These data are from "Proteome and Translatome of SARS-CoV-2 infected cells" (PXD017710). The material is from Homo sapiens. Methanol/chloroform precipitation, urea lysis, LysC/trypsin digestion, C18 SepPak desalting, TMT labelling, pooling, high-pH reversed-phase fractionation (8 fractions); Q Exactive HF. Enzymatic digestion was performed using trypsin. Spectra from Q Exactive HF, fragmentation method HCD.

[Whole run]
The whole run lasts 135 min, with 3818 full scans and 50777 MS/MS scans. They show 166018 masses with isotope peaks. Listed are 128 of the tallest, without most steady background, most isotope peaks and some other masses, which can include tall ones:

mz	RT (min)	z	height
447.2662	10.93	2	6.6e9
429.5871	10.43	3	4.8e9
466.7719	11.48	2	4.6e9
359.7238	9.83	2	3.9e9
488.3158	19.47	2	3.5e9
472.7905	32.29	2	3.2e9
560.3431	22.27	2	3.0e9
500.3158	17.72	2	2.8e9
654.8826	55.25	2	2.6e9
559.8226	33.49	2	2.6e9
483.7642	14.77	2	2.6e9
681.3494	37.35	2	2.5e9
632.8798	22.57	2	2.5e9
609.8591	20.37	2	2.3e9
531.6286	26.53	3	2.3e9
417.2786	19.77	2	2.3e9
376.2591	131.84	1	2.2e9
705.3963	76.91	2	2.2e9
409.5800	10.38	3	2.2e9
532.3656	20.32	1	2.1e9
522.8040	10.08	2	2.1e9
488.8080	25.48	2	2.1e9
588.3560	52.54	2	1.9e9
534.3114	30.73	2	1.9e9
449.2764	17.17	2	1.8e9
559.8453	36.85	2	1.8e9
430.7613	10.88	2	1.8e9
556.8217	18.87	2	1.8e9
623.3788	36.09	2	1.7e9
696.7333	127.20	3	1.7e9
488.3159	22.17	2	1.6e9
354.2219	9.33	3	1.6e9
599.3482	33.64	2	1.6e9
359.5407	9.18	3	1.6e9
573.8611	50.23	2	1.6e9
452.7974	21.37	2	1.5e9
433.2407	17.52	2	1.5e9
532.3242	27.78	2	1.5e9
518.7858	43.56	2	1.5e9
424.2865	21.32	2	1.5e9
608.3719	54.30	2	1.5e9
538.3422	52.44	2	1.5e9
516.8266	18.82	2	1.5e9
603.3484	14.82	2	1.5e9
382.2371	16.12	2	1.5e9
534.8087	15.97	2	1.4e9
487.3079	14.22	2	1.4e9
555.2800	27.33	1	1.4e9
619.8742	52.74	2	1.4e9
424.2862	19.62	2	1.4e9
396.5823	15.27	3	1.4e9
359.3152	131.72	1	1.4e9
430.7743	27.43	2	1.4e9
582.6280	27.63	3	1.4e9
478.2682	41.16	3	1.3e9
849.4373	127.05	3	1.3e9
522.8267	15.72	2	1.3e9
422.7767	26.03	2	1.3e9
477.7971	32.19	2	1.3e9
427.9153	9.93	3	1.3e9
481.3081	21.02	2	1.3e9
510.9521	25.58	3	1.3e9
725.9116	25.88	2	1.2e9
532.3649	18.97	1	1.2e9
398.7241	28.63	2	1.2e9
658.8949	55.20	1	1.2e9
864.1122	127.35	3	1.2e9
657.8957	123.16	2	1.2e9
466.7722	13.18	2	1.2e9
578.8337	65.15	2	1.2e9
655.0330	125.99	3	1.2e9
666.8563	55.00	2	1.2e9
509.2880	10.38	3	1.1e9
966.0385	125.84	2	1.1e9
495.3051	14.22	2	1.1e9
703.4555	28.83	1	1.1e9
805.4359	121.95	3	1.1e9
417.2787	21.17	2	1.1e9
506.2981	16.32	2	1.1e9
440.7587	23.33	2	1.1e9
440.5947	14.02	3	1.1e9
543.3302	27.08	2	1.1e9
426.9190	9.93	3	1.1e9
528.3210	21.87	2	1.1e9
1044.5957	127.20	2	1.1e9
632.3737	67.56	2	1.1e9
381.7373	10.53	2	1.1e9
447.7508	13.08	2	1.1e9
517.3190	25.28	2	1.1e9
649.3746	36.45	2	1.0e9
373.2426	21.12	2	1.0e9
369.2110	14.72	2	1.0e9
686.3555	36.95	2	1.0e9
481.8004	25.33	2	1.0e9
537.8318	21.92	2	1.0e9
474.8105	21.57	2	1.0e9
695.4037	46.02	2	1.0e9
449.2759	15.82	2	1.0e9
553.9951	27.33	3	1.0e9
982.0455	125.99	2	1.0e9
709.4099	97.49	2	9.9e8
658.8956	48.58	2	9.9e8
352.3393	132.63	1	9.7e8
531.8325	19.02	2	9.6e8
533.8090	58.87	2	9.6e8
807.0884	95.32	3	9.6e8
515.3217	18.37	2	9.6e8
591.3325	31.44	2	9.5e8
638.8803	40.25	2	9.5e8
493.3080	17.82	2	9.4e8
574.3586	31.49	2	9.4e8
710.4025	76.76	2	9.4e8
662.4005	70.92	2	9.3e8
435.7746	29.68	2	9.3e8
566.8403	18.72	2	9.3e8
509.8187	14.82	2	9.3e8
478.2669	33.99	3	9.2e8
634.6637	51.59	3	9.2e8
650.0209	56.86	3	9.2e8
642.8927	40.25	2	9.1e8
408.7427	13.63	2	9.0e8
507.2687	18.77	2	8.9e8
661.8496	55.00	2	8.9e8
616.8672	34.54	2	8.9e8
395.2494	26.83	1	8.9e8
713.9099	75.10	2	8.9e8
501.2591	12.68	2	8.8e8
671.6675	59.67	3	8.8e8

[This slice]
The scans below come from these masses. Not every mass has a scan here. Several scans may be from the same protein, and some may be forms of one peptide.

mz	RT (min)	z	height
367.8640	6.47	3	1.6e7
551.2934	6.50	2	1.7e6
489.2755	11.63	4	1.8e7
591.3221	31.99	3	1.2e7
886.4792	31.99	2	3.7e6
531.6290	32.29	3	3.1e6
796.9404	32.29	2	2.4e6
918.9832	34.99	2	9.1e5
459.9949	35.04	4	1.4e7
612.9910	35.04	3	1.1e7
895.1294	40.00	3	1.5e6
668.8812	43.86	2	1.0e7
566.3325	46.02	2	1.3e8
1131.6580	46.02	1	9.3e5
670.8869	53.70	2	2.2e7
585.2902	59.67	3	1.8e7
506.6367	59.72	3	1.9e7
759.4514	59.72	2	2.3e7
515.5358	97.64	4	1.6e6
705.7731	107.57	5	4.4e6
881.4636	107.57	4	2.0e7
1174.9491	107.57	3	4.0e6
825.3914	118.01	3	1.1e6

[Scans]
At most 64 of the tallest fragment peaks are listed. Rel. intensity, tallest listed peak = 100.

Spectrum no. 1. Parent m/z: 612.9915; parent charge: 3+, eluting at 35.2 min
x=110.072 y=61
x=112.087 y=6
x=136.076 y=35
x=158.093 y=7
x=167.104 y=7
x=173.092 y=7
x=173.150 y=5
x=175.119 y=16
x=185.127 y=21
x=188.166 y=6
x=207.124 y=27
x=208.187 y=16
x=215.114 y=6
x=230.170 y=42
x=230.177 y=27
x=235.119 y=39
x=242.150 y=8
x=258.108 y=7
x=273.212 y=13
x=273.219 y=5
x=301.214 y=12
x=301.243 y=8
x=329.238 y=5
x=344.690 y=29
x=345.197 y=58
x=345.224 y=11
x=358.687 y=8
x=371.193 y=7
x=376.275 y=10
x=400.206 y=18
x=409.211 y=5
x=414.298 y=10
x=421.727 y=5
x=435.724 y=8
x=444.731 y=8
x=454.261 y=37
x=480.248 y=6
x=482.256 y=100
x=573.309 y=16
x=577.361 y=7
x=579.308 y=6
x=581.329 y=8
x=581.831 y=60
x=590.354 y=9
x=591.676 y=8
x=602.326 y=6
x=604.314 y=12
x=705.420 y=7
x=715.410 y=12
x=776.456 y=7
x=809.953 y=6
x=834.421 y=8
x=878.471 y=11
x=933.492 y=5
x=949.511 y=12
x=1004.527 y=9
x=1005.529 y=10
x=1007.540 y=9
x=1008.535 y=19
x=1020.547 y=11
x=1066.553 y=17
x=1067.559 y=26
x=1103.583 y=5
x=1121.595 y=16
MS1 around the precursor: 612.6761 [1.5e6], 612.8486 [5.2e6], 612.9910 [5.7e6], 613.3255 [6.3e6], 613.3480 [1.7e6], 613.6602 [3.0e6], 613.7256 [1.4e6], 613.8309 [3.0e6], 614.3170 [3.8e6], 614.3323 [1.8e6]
Fragment annotation: y1 = 175.119; y3 = 345.224; y5 = 602.326; y6 = 715.410; y7 = 878.471; y8 = 949.511; y9 = 1020.547; y10 = 1121.595; b1 = 345.197; b2 = 482.256; b3 = 579.308; b4 2+ = 358.687; b5 2+ = 409.211; b6 2+ = 444.731; b7 2+ = 480.248; y1-NH3 = 158.093; y2-NH3 = 215.114; y10-H2O = 1103.583; b5-H2O 2+ = 400.206; b6-H2O 2+ = 435.724; a2 = 454.261; internal TA = 173.092; internal HP-CO = 207.124; internal HP = 235.119; internal LQ = 242.150; internal QE = 258.108; internal LQE = 371.193; imm. H = 110.072; imm. R-NH3 = 112.087; imm. Y = 136.076; whole tag = 230.170
Suggested sequence: (+229.16)-DHPHTAAYLQELGR
Probability correct: 99%

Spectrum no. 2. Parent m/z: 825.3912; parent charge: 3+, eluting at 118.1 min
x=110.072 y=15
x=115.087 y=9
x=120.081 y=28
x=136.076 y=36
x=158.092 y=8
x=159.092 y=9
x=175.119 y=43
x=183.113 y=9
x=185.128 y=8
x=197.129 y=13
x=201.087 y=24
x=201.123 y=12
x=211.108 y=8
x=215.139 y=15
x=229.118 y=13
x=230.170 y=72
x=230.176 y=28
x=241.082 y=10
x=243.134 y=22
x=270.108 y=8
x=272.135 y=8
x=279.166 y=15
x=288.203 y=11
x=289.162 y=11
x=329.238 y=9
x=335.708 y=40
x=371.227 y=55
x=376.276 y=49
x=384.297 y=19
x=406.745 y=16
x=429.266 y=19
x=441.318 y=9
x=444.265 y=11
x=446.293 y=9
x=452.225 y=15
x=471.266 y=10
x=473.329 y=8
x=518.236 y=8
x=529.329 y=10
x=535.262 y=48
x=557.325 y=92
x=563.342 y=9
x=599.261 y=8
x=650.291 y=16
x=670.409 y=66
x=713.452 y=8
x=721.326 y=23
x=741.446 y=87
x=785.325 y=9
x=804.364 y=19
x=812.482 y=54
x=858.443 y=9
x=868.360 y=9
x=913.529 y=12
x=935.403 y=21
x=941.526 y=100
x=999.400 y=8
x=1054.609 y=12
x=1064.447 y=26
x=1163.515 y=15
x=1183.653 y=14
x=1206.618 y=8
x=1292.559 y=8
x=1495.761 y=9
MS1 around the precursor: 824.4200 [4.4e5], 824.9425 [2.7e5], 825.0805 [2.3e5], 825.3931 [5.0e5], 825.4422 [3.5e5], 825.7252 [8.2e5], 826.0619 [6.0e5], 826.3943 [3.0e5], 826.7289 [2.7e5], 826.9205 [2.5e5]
Fragment annotation: y1 = 175.119; y2 = 289.162; y3 = 452.225; y4 = 599.261; y6 = 785.325; b2 = 429.266; b3 = 557.325; b4 = 670.409; b5 = 741.446; b6 = 812.482; b7 = 941.526; b8 = 1054.609; b9 = 1183.653; y1-NH3 = 158.092; y2-NH3 = 272.135; y4-CH4SO = 535.262; y5-CH4SO = 650.291; y6-CH4SO = 721.326; y8-CH4SO = 999.400; a3 = 529.329; a5 = 713.452; a7 = 913.529; internal LA = 185.128; internal AE = 201.087; internal EV-CO = 201.123; internal EV-H2O = 211.108; internal EL-CO = 215.139; internal EV = 229.118; internal EL = 243.134; imm. Y = 136.076; whole tag = 230.170
Suggested sequence: (+229.16)-AQQLAAELEVEM(+15.99)MADM(+15.99)YNR
Probability correct: 55%
Alternative assignments: (+229.16)-AQQLAAELEVEMM(+15.99)ADM(+15.99)YNR, probability 45%

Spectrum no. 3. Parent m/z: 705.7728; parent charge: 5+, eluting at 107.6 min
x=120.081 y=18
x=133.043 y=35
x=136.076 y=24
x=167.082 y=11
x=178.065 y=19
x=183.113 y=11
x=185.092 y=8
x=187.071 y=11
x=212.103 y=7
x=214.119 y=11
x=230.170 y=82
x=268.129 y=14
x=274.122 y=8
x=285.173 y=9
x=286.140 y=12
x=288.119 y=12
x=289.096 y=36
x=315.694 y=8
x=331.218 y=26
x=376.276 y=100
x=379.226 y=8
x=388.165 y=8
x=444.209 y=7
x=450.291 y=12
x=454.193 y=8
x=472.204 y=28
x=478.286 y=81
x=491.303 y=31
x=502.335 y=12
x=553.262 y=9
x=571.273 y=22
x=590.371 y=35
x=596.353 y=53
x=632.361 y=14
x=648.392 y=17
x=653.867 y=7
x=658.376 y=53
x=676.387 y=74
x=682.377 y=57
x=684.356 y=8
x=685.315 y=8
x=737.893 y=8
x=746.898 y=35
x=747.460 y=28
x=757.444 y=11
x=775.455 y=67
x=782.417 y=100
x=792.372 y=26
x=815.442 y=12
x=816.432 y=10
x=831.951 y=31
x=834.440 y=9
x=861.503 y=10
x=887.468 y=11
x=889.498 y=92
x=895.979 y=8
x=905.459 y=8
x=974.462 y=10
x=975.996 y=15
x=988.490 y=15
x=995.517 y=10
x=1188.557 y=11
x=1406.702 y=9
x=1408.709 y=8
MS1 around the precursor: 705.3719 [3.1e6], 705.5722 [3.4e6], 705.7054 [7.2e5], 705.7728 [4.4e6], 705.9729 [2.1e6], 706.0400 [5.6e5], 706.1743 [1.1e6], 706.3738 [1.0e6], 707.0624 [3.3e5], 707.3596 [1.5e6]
Fragment annotation: y1 = 376.276; y2 = 491.303; y3 = 590.371; y5 = 834.440; y6 2+ = 596.353; y7 2+ = 653.867; y8 2+ = 682.377; y9 2+ = 746.898; y10 2+ = 782.417; y11 2+ = 831.951; y12 2+ = 895.979; y13 2+ = 975.996; b1 = 331.218; b2 = 478.286; b4 = 676.387; b5 = 775.455; b6 = 889.498; y5-H2O = 816.432; y9-H2O 2+ = 737.893; y12-NH3 2+ = 887.468; b4-H2O = 658.376; b5-H2O = 757.444; a2 = 450.291; a4 = 648.392; a5 = 747.460; a6 = 861.503; internal PS-H2O = 167.082; internal PS = 185.092; internal GE = 187.071; internal NP = 212.103; internal VN = 214.119; internal PST-H2O = 268.129; internal IC(+57.02) = 274.122; internal PST = 286.140; internal TGE = 288.119; internal C(+57.02)Q = 289.096; internal C(+57.02)QV = 388.165; internal PSTGE = 472.204; internal PSTGEV = 571.273; imm. F = 120.081; imm. C(cam) = 133.043; whole tag = 230.170
Suggested sequence: (+229.16)-TFPTVNPSTGEVIC(+57.02)QVAEGDK(+229.16)EDVDK(+229.16) via the M+2 peak
Probability correct: 99%

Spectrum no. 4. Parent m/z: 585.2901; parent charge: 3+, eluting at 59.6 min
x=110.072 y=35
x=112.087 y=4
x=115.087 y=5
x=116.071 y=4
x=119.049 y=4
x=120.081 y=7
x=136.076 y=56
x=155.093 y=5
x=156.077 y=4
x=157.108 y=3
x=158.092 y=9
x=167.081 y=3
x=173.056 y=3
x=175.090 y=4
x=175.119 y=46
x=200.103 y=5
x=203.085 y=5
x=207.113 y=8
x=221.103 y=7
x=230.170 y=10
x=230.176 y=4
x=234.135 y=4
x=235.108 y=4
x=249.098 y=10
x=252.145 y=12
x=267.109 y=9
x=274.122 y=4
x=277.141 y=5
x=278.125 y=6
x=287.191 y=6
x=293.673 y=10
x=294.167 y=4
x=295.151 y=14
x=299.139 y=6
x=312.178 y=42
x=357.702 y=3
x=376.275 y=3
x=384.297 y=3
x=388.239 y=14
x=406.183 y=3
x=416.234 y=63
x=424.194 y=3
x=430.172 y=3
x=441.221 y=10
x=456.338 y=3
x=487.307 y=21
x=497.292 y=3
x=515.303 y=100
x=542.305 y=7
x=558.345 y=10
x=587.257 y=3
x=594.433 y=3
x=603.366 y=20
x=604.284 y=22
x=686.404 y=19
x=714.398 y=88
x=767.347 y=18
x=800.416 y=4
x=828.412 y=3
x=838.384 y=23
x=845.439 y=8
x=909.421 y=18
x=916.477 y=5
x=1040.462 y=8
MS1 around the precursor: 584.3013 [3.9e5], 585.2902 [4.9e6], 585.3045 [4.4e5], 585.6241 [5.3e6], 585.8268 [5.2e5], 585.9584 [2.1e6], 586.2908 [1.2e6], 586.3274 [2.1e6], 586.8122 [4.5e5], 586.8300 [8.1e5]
Fragment annotation: y1 = 175.119; y2 = 312.178; y3 = 441.221; y4 = 604.284; y5 = 767.347; y6 = 838.384; y7 = 909.421; y8 = 1040.462; b1 = 287.191; b2 = 416.234; b3 = 515.303; b5 = 714.398; b6 = 845.439; b7 = 916.477; y1-H2O = 157.108; y1-NH3 = 158.092; y2-H2O = 294.167; y2-NH3 = 295.151; y3-NH3 = 424.194; y4-NH3 = 587.257; b3-H2O = 497.292; b6-NH3 = 828.412; a2 = 388.239; a3 = 487.307; a5 = 686.404; internal MA-CO = 175.090; internal AQ = 200.103; internal MA = 203.085; internal AY-CO = 207.113; internal AY = 235.108; internal EH-H2O = 249.098; internal EH = 267.109; internal MAA = 274.122; internal YEH = 430.172; imm. H = 110.072; imm. R-NH3 = 112.087; imm. Y = 136.076; whole tag = 230.170
Suggested sequence: (+229.16)-GEVAQMAAYYEHR
Probability correct: 99%

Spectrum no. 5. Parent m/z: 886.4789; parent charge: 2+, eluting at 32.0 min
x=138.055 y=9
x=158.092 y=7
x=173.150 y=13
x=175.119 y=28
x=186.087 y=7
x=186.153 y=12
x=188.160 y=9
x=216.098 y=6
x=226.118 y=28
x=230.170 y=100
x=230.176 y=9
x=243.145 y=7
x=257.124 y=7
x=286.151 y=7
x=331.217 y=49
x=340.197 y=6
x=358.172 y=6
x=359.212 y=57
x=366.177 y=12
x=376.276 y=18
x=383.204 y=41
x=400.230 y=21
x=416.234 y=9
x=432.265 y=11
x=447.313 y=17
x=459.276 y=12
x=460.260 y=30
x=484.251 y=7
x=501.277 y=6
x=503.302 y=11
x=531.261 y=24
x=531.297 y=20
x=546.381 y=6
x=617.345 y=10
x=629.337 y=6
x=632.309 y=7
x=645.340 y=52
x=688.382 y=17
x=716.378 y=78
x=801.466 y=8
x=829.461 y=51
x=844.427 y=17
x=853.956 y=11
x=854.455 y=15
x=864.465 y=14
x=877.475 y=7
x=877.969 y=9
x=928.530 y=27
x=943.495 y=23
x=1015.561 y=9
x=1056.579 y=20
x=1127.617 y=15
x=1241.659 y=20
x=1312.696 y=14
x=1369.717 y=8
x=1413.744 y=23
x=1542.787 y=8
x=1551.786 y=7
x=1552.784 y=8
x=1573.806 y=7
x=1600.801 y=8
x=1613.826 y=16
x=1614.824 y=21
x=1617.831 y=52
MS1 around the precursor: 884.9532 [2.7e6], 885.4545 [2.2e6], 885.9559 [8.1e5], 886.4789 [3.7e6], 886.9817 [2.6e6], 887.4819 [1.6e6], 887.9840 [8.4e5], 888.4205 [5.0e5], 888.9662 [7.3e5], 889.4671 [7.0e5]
Fragment annotation: y1 = 175.119; y3 = 400.230; y4 = 501.277; y5 = 629.337; y7 = 844.427; y8 = 943.495; y9 = 1056.579; y10 = 1127.617; y11 = 1241.659; y12 = 1312.696; y13 = 1413.744; b1 = 359.212; b2 = 460.260; b3 = 531.297; b4 = 645.340; b5 = 716.378; b6 = 829.461; b7 = 928.530; b8 = 1015.561; y1-NH3 = 158.092; y2-NH3 = 286.151; y3-NH3 = 383.204; y4-NH3 = 484.251; a1 = 331.217; a2 = 432.265; a3 = 503.302; a4 = 617.345; a5 = 688.382; a6 = 801.466; precursor-H2O 2+ = 877.475; precursor-NH3 2+ = 877.969; internal AN = 186.087; internal SQ = 216.098; internal PQ = 226.118; internal QQ = 257.124; internal QQT = 358.172; whole tag = 230.170
Suggested sequence: (+229.16)-ETANAIVSQQTPQR
Probability correct: 99%

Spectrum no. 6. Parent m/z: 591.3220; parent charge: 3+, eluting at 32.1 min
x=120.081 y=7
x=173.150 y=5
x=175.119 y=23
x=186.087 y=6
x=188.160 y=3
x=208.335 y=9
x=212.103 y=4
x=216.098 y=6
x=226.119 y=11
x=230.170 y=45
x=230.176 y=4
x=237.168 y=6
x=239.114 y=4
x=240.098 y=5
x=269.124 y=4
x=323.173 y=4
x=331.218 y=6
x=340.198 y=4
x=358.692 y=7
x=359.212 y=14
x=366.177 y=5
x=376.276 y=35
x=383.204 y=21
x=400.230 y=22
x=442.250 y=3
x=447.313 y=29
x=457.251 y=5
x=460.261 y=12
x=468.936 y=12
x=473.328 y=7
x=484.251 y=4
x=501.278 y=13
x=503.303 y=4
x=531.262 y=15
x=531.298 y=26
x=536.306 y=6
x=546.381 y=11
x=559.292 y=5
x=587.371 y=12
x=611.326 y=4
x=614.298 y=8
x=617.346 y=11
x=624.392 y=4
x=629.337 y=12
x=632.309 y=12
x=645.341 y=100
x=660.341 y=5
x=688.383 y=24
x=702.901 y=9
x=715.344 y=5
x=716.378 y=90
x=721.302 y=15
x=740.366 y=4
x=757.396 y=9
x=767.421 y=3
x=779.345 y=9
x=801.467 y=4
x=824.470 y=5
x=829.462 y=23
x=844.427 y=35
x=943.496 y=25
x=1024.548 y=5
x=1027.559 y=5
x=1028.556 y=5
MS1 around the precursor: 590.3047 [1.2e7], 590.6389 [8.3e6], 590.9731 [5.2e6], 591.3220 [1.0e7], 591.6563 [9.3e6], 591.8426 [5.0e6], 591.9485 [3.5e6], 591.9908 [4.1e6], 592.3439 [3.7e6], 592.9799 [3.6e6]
Same neutral mass as scan 5, in a different charge state and at about the same time. The peaks in common include scan 5's b5, b6, y1, y3, y4, y5, y7 and y8.
Fragment annotation: y1 = 175.119; y3 = 400.230; y4 = 501.278; y5 = 629.337; y6 = 757.396; y7 = 844.427; y8 = 943.496; b1 = 359.212; b2 = 460.261; b3 = 531.298; b4 = 645.341; b5 = 716.378; b6 = 829.462; y3-NH3 = 383.204; y4-NH3 = 484.251; y5-H2O = 611.326; y6-NH3 = 740.366; b2-H2O = 442.250; a1 = 331.218; a3 = 503.303; a4 = 617.346; a5 = 688.383; a6 = 801.467; internal AN = 186.087; internal SQ = 216.098; internal PQ = 226.119; whole tag = 230.170
Suggested sequence: (+229.16)-ETANAIVSQQTPQR
Probability correct: 99%
Apparently also in the isolation window: (+229.16)-EGDTM(+15.99)MGQQVAK(+229.16)/3 at m/z 590.30, with y1 = 376.276; y2 = 447.313; b3 = 531.262; y3 = 546.381; b4 = 632.309; b5 = 779.345

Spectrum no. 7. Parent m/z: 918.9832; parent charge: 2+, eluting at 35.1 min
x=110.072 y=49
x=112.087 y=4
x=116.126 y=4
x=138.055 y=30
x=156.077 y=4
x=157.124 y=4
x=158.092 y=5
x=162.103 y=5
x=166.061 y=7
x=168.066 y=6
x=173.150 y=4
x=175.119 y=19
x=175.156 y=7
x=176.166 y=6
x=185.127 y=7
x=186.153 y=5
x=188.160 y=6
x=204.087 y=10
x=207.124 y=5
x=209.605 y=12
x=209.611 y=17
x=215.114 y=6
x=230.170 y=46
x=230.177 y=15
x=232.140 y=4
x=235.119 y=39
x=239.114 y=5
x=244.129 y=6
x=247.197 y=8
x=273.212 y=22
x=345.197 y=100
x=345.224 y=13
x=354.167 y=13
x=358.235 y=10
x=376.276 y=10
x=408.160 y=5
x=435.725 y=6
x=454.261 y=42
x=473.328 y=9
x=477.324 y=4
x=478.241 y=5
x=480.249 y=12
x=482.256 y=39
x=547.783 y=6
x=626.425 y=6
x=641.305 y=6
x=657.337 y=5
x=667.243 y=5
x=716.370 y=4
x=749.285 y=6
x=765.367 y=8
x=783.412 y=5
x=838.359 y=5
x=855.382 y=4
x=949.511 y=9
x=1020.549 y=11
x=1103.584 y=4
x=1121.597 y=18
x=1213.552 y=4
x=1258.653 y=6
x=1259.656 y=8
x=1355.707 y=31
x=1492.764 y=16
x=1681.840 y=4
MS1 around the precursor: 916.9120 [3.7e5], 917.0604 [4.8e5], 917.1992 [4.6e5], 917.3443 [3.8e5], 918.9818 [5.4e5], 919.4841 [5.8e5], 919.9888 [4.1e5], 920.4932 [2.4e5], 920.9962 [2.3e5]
The same neutral mass as scan 1, in a different charge state and at about the same time. Recurring here: scan 1's b1, b2, b7 2+, y1, y3, y8, y9 and y10.
Fragment annotation: y1 = 175.119; y2 = 232.140; y3 = 345.224; y8 = 949.511; y9 = 1020.549; y10 = 1121.597; y11 = 1258.653; y12 = 1355.707; b1 = 345.197; b2 = 482.256; b4 = 716.370; b7 2+ = 480.249; y1-NH3 = 158.092; y2-NH3 = 215.114; y10-H2O = 1103.584; a2 = 454.261; internal HP-CO = 207.124; internal HP = 235.119; internal HT = 239.114; internal TAA = 244.129; internal PHTAA = 478.241; internal PHTAAY = 641.305; imm. H = 110.072; imm. R-NH3 = 112.087; whole tag = 230.170; y11 isotope = 1259.656
Suggested sequence: (+229.16)-DHPHTAAYLQELGR
Probability correct: 99%

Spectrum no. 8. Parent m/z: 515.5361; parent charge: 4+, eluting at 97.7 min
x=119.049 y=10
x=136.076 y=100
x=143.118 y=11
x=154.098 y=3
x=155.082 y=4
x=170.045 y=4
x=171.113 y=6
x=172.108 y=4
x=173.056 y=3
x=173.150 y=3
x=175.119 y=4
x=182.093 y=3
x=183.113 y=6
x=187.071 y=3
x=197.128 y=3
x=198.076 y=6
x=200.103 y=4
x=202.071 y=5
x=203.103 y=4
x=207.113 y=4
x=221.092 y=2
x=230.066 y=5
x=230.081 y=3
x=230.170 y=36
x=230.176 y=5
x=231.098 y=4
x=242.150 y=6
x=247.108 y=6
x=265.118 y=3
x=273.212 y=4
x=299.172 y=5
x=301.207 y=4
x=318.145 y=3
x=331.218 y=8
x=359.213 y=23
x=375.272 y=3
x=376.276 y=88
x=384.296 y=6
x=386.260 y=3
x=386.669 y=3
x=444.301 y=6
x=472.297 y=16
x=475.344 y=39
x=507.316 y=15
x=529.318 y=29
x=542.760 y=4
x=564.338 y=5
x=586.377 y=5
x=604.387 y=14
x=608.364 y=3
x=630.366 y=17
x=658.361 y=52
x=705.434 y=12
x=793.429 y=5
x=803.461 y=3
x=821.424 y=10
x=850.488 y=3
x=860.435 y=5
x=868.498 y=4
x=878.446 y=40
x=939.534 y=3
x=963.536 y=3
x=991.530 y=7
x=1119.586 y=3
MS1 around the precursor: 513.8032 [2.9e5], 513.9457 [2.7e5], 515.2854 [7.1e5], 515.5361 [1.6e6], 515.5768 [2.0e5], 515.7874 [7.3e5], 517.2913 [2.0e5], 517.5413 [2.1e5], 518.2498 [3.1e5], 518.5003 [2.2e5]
Fragment annotation: y1 = 376.276; y2 = 475.344; y3 = 604.387; y4 = 705.434; y5 = 868.498; y6 = 939.534; b1 = 359.213; b2 = 472.297; b3 = 529.318; b4 = 658.361; b5 = 821.424; b6 = 878.446; b7 = 991.530; b8 = 1119.586; y3-H2O = 586.377; y5-H2O = 850.488; b6-H2O = 860.435; a1 = 331.218; a2 = 444.301; a4 = 630.366; a5 = 793.429; a7 = 963.536; internal LG-CO = 143.118; internal LG = 171.113; internal QA-CO = 172.108; internal GE = 187.071; internal QA = 200.103; internal TE-CO = 203.103; internal YG = 221.092; internal TE = 231.098; internal LQ = 242.150; internal YT-H2O = 247.108; internal YT = 265.118; internal GLQ = 299.172; imm. Y = 136.076; whole tag = 230.170
Suggested sequence: (+229.16)-ELGEYGLQAYTEVK(+229.16) via the M+1 peak
Probability correct: 99%

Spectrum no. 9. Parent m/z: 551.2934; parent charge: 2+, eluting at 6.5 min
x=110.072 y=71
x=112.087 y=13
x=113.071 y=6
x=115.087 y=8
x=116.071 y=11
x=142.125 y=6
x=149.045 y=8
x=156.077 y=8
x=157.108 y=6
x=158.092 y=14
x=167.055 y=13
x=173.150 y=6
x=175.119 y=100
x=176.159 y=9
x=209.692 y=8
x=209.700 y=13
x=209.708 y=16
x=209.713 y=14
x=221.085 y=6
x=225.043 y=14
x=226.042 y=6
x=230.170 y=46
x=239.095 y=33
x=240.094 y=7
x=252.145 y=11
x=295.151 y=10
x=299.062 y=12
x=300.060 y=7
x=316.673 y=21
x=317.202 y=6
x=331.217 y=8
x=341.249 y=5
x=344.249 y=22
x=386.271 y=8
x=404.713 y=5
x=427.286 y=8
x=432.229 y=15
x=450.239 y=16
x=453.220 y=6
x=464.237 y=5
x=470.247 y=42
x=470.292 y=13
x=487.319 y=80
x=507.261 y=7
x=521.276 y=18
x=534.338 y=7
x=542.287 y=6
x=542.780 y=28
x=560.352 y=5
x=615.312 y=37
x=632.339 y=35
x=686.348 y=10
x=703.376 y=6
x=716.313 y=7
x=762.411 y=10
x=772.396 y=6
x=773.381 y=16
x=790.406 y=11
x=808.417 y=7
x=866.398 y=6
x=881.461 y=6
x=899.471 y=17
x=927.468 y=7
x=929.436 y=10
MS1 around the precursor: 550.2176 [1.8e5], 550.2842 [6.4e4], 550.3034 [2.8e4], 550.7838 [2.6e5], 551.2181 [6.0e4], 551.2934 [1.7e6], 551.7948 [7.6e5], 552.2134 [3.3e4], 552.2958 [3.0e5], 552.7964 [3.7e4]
Fragment annotation: y1 = 175.119; y4 = 470.247; y6 = 716.313; b1 = 386.271; b3 = 632.339; b4 = 703.376; b5 = 790.406; b6 = 927.468; b6 2+ = 464.237; y1-H2O = 157.108; y1-NH3 = 158.092; y2-NH3 = 295.151; y4-NH3 = 453.220; b3-NH3 = 615.312; b4-NH3 = 686.348; b5-H2O = 772.396; b5-NH3 = 773.381; a5 = 762.411; a6 = 899.471; precursor-H2O 2+ = 542.287; precursor-NH3 2+ = 542.780; imm. H = 110.072; imm. R-NH3 = 112.087; whole tag = 230.170
Suggested sequence: (+229.16)-RMDASHR
Probability correct: 95%

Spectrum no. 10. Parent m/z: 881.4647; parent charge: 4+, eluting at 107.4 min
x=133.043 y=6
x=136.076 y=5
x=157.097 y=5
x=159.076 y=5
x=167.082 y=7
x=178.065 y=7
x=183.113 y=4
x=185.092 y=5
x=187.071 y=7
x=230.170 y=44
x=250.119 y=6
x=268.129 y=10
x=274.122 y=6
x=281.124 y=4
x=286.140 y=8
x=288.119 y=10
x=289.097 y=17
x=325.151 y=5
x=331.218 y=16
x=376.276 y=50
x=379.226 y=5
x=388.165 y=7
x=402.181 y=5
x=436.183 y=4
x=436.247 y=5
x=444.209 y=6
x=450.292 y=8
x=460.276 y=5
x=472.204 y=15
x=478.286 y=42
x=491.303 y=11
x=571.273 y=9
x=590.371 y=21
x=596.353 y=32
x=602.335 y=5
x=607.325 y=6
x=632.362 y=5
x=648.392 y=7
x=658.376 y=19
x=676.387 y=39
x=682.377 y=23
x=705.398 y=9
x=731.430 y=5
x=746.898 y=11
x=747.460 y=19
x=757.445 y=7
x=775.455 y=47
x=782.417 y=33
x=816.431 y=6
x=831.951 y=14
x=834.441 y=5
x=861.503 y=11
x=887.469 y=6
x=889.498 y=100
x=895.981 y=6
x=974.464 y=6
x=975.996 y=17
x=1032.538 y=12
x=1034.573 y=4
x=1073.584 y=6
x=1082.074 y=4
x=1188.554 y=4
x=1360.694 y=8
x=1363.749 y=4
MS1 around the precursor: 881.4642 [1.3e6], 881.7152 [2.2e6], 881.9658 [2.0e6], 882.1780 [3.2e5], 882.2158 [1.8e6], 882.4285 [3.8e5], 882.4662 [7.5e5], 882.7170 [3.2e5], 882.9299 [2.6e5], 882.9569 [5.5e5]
Fragment annotation: y1 = 376.276; y2 = 491.303; y3 = 590.371; y4 = 705.398; y5 = 834.441; y6 2+ = 596.353; y7 3+ = 436.247; y8 = 1363.749; y8 2+ = 682.377; y9 2+ = 746.898; y10 2+ = 782.417; y11 2+ = 831.951; y12 2+ = 895.981; y13 2+ = 975.996; y14 2+ = 1032.538; y15 2+ = 1082.074; b1 = 331.218; b2 = 478.286; b4 = 676.387; b5 = 775.455; b6 = 889.498; b8 = 1073.584; b11 = 1360.694; y5-H2O = 816.431; y12-NH3 2+ = 887.469; b2-H2O = 460.276; b4-H2O = 658.376; b5-H2O = 757.445; a2 = 450.292; a4 = 648.392; a5 = 747.460; a6 = 861.503; internal PS-CO = 157.097; internal TG = 159.076; internal PS-H2O = 167.082; internal PS = 185.092; internal GE = 187.071; internal PST-H2O = 268.129; internal IC(+57.02) = 274.122; internal PST = 286.140; internal TGE = 288.119; internal C(+57.02)Q = 289.097; internal C(+57.02)QV = 388.165; internal IC(+57.02)Q = 402.181; internal PSTGE = 472.204; internal PSTGEV = 571.273; internal DK(+229.16)E = 602.335; imm. C(cam) = 133.043; whole tag = 230.170
Suggested sequence: (+229.16)-TFPTVNPSTGEVIC(+57.02)QVAEGDK(+229.16)EDVDK(+229.16)
Probability correct: 99%

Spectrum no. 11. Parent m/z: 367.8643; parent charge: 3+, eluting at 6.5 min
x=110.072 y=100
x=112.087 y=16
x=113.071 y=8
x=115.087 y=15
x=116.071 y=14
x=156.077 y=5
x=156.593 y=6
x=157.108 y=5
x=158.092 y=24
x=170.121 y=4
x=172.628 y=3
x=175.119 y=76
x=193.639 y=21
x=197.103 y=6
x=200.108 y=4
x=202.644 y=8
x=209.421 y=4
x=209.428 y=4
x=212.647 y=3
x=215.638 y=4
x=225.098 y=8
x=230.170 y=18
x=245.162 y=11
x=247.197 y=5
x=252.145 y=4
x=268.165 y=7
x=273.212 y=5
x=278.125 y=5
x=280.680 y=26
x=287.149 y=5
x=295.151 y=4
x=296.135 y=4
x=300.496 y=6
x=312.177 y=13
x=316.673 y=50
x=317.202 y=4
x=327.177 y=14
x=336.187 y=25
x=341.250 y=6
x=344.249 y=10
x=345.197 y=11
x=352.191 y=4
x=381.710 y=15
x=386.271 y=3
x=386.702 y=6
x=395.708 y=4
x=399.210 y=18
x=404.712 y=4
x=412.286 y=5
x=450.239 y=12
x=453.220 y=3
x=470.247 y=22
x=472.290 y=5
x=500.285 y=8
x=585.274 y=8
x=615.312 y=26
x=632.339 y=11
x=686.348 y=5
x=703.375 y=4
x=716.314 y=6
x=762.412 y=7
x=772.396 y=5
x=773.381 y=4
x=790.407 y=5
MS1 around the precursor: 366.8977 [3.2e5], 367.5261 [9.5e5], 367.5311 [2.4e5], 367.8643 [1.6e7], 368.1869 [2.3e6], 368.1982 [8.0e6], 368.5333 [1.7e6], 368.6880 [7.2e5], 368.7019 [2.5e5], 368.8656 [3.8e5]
Same neutral mass as scan 9, in a different charge state and at about the same time. The peaks in common include scan 9's b1, b3, b4, b5, y1, y4 and y6.
Fragment annotation: y1 = 175.119; y2 = 312.177; y2 2+ = 156.593; y3 = 399.210; y3 2+ = 200.108; y4 = 470.247; y5 = 585.274; y6 = 716.314; b1 = 386.271; b1 2+ = 193.639; b3 = 632.339; b3 2+ = 316.673; b4 = 703.375; b4 2+ = 352.191; b5 = 790.407; b5 2+ = 395.708; y1-H2O = 157.108; y1-NH3 = 158.092; y2-NH3 = 295.151; y4-NH3 = 453.220; b2-NH3 = 500.285; b3-NH3 = 615.312; b4-NH3 = 686.348; b5-H2O = 772.396; b5-NH3 = 773.381; b5-H2O 2+ = 386.702; a5 = 762.412; internal SH-CO = 197.103; internal SH = 225.098; internal ASH-H2O = 278.125; internal ASH = 296.135; imm. H = 110.072; imm. R-NH3 = 112.087; whole tag = 230.170
Suggested sequence: (+229.16)-RMDASHR
Probability correct: 99%

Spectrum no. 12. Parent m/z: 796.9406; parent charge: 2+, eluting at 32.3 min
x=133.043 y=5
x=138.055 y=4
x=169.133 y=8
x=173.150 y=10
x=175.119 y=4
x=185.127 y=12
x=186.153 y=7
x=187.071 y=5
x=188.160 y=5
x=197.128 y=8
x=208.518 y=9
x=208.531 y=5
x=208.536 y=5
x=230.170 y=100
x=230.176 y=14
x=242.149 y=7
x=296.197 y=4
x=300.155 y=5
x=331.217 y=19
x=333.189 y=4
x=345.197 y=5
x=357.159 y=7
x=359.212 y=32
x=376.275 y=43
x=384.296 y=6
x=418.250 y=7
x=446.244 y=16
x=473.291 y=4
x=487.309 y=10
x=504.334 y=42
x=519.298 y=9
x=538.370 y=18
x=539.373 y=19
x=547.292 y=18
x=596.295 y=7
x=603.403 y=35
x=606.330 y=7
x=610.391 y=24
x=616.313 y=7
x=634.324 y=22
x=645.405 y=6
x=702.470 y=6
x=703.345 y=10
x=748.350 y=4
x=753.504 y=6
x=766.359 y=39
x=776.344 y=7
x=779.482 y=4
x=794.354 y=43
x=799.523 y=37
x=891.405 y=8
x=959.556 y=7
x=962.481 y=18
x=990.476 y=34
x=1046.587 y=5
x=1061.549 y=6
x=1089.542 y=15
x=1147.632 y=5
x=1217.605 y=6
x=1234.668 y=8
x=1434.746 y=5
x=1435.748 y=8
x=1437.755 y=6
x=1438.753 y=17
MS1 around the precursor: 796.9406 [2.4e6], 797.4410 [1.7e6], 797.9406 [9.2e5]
Fragment annotation: y1 = 376.275; y2 = 504.334; y3 = 603.403; y4 = 702.470; y5 = 799.523; y6 = 959.556; y7 = 1046.587; y8 = 1147.632; y9 = 1234.668; b1 = 359.212; b2 = 446.244; b3 = 547.292; b4 = 634.324; b5 = 794.354; b6 = 891.405; b7 = 990.476; b8 = 1089.542; b9 = 1217.605; y2-NH3 = 487.309; b4-H2O = 616.313; b5-H2O = 776.344; a1 = 331.217; a2 = 418.250; a3 = 519.298; a4 = 606.330; a5 = 766.359; a7 = 962.481; a8 = 1061.549; internal PV-CO = 169.133; internal PV = 197.128; internal PVV = 296.197; internal C(+57.02)PV = 357.159; imm. C(cam) = 133.043; whole tag = 230.170
Suggested sequence: (+229.16)-ESTSC(+57.02)PVVQK(+229.16)
Probability correct: 99%

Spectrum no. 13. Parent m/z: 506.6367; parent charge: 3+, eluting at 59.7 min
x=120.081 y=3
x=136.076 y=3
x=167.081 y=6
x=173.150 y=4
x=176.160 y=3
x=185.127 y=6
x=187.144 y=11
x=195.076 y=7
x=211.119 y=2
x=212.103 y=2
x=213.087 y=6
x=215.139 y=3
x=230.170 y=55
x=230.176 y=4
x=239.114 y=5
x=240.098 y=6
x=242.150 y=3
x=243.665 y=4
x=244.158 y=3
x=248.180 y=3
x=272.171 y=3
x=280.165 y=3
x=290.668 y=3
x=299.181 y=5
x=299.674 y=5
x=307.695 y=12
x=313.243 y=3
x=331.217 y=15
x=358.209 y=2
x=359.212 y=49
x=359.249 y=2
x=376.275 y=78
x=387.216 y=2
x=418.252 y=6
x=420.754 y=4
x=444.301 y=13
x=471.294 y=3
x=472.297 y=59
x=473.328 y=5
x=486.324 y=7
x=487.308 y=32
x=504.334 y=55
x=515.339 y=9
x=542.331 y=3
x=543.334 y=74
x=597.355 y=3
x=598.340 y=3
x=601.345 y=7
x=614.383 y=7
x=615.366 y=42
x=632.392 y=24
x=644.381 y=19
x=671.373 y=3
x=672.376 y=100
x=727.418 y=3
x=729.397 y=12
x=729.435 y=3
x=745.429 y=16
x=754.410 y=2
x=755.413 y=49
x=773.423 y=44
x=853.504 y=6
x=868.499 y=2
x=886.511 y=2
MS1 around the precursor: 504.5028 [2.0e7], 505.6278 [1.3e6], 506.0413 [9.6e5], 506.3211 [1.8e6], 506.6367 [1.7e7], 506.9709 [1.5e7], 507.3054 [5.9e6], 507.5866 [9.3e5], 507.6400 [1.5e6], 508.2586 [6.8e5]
Fragment annotation: y1 = 376.275; y2 = 504.334; y3 = 632.392; b1 = 359.212; b2 = 472.297; b3 = 543.334; b4 = 672.376; b5 = 773.423; b6 = 886.511; y1-NH3 = 359.249; y2-H2O = 486.324; y2-NH3 = 487.308; y2-NH3 2+ = 244.158; y3-H2O = 614.383; y3-NH3 = 615.366; b5-H2O = 755.413; b6-H2O = 868.499; a1 = 331.217; a2 = 444.301; a3 = 515.339; a4 = 644.381; a5 = 745.429; internal LA = 185.127; internal TL-CO = 187.144; internal TL = 215.139; internal LQ = 242.150; whole tag = 230.170
Suggested sequence: (+229.16)-ELAETLQQK(+229.16)
Probability correct: 99%

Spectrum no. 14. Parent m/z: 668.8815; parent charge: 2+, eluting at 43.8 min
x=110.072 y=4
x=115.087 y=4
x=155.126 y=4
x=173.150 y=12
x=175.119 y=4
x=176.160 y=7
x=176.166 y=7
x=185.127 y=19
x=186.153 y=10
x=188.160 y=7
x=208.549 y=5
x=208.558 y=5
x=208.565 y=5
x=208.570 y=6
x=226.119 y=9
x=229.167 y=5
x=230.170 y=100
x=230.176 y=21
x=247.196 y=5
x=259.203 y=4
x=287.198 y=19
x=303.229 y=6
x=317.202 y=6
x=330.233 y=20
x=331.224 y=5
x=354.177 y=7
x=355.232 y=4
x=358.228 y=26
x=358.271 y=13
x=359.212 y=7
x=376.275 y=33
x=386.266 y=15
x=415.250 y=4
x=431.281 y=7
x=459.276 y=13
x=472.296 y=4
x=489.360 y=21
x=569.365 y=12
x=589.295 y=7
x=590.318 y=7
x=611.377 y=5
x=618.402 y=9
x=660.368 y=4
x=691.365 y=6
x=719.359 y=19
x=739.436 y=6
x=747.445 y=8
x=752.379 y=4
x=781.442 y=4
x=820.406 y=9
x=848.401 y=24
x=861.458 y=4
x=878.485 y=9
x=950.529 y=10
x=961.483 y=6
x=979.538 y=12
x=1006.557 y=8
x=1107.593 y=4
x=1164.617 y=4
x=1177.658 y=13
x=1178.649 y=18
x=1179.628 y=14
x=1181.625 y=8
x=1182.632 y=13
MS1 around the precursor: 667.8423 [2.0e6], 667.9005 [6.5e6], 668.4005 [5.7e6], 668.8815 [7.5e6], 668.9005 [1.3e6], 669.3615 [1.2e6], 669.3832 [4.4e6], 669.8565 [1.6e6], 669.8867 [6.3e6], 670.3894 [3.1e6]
Fragment annotation: y1 = 376.275; y2 = 489.360; y3 = 618.402; y4 = 747.445; y5 = 878.485; y6 = 979.538; b1 = 358.228; b2 = 459.276; b3 = 590.318; b4 = 719.359; b5 = 848.401; b6 = 961.483; y5-NH3 = 861.458; a1 = 330.233; a2 = 431.281; a4 = 691.365; a5 = 820.406; precursor-NH3 2+ = 660.368; whole tag = 230.170
Suggested sequence: (+229.16)-QTMEELK(+229.16)
Probability correct: 99%

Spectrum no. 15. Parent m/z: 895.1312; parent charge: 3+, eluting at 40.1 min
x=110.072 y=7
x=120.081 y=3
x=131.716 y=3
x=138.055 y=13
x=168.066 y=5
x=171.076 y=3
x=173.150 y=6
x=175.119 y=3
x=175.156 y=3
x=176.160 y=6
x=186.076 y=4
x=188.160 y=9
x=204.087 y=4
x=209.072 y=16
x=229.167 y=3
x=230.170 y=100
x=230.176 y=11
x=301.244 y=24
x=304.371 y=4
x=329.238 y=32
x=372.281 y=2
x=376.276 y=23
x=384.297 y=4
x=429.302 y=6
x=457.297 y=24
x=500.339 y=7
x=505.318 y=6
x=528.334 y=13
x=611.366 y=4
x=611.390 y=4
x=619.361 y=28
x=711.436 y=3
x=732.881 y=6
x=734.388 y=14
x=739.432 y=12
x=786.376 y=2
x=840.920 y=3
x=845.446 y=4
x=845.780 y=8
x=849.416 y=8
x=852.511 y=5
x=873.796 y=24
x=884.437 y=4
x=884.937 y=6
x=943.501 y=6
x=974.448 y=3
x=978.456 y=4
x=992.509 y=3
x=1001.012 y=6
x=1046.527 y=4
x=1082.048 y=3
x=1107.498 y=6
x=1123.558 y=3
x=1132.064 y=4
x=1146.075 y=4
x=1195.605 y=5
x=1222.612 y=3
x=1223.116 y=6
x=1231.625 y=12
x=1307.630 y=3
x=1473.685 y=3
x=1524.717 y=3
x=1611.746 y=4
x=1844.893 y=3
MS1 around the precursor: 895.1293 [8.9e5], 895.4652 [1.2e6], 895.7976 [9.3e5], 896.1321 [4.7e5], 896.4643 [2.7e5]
Fragment annotation: y1 = 376.276; y2 = 505.318; y3 = 619.361; y4 = 734.388; y5 = 849.416; y6 = 978.456; y7 = 1107.498; y8 2+ = 732.881; y10 2+ = 840.920; y11 2+ = 884.437; b1 = 329.238; b2 = 457.297; b3 = 528.334; b5-CH4SO = 739.432; b6-CH4SO = 852.511; a1 = 301.244; a2 = 429.302; a3 = 500.339; precursor-CH4SO 3+ = 873.796; whole tag = 230.170; y11 2+ isotope = 884.937
Suggested sequence: (+229.16)-VQAM(+15.99)QISSEK(+229.16)EEDDNEK(+229.16)
Probability correct: 99%

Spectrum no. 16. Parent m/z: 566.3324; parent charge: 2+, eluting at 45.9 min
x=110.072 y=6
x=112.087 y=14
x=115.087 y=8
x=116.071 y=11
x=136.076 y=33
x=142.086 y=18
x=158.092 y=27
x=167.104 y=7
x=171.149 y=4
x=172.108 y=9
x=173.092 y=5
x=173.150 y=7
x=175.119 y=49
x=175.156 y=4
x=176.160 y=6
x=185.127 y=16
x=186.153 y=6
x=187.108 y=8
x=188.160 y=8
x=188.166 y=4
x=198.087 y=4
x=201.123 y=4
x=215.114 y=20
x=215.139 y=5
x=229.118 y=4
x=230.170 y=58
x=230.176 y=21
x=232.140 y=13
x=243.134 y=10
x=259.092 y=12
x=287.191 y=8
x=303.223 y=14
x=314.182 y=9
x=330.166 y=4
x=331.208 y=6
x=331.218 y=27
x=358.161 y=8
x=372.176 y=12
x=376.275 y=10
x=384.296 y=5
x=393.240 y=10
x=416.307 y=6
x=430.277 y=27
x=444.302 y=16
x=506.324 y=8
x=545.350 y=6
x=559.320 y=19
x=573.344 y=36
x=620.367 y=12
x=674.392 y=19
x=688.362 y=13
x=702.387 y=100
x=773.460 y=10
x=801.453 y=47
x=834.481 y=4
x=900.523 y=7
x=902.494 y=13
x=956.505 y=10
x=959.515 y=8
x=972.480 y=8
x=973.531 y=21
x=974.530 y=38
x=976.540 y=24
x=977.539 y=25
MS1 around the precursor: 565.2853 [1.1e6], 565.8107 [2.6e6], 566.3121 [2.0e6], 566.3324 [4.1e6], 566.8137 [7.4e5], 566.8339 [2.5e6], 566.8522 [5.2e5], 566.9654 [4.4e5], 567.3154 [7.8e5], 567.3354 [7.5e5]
Fragment annotation: y1 = 175.119; y2 = 232.140; y3 = 331.208; y4 = 430.277; y5 = 559.320; y6 = 688.362; b1 = 331.218; b2 = 444.302; b3 = 573.344; b4 = 702.387; b5 = 801.453; b6 = 900.523; y1-NH3 = 158.092; y2-NH3 = 215.114; y3-NH3 = 314.182; a1 = 303.223; a2 = 416.307; a3 = 545.350; a4 = 674.392; a5 = 773.460; internal EV-CO = 201.123; internal IE-CO = 215.139; internal EV = 229.118; internal IE = 243.134; internal EE = 259.092; internal EEV = 358.161; internal IEE = 372.176; imm. R-NH3 = 112.087; whole tag = 230.170
Suggested sequence: (+229.16)-TIEEVVGR
Probability correct: 99%

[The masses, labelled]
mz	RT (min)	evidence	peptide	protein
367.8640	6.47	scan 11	(+229.16)-RMDASHR	ALDH2
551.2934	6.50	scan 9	(+229.16)-RMDASHR	ALDH2
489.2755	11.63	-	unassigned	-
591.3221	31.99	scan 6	(+229.16)-ETANAIVSQQTPQR	RFC3
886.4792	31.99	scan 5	(+229.16)-ETANAIVSQQTPQR	RFC3
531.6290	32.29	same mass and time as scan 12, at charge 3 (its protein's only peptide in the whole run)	(+229.16)-ESTSC(+57.02)PVVQK(+229.16)	NOL11 (rests on one peptide)
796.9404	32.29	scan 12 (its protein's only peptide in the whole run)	(+229.16)-ESTSC(+57.02)PVVQK(+229.16)	NOL11 (rests on one peptide)
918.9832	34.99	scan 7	(+229.16)-DHPHTAAYLQELGR	PTRHD1
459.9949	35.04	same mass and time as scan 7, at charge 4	(+229.16)-DHPHTAAYLQELGR	PTRHD1
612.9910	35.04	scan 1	(+229.16)-DHPHTAAYLQELGR	PTRHD1
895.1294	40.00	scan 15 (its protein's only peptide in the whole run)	(+229.16)-VQAM(+15.99)QISSEK(+229.16)EEDDNEK(+229.16)	CDV3 (rests on one peptide)
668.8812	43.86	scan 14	(+229.16)-QTMEELK(+229.16)	HGS
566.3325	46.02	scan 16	(+229.16)-TIEEVVGR	ALDH2
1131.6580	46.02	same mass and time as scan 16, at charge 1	(+229.16)-TIEEVVGR	ALDH2
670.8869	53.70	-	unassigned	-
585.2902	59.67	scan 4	(+229.16)-GEVAQMAAYYEHR	RFC3
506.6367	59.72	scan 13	(+229.16)-ELAETLQQK(+229.16)	PTRHD1
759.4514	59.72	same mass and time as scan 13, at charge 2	(+229.16)-ELAETLQQK(+229.16)	PTRHD1
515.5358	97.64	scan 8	(+229.16)-ELGEYGLQAYTEVK(+229.16) via the M+1 peak	ALDH2
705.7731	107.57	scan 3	(+229.16)-TFPTVNPSTGEVIC(+57.02)QVAEGDK(+229.16)EDVDK(+229.16) via the M+2 peak	ALDH2
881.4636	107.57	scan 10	(+229.16)-TFPTVNPSTGEVIC(+57.02)QVAEGDK(+229.16)EDVDK(+229.16)	ALDH2
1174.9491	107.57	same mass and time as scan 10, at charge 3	(+229.16)-TFPTVNPSTGEVIC(+57.02)QVAEGDK(+229.16)EDVDK(+229.16)	ALDH2
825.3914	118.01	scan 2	(+229.16)-AQQLAAELEVEM(+15.99)MADM(+15.99)YNR (site uncertain)	TIMM10

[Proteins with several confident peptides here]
- Scans 1, 7 and 13: 2 peptides of Putative peptidyl-tRNA hydrolase PTRHD1 (PTRHD1, Q6GMV3). These scans cover residues 64-77 and 93-101 of its 140 residues.
- Scans 3, 8, 9, 10, 11 and 16: 4 peptides of Aldehyde dehydrogenase, mitochondrial (ALDH2, P05091). These scans cover residues 53-78, 95-101, 429-436 and 493-506 of its 517 residues.
- Scans 4, 5 and 6: 2 peptides of Replication factor C subunit 3 (RFC3, P40938). These scans cover residues 257-270 and 309-321 of its 356 residues.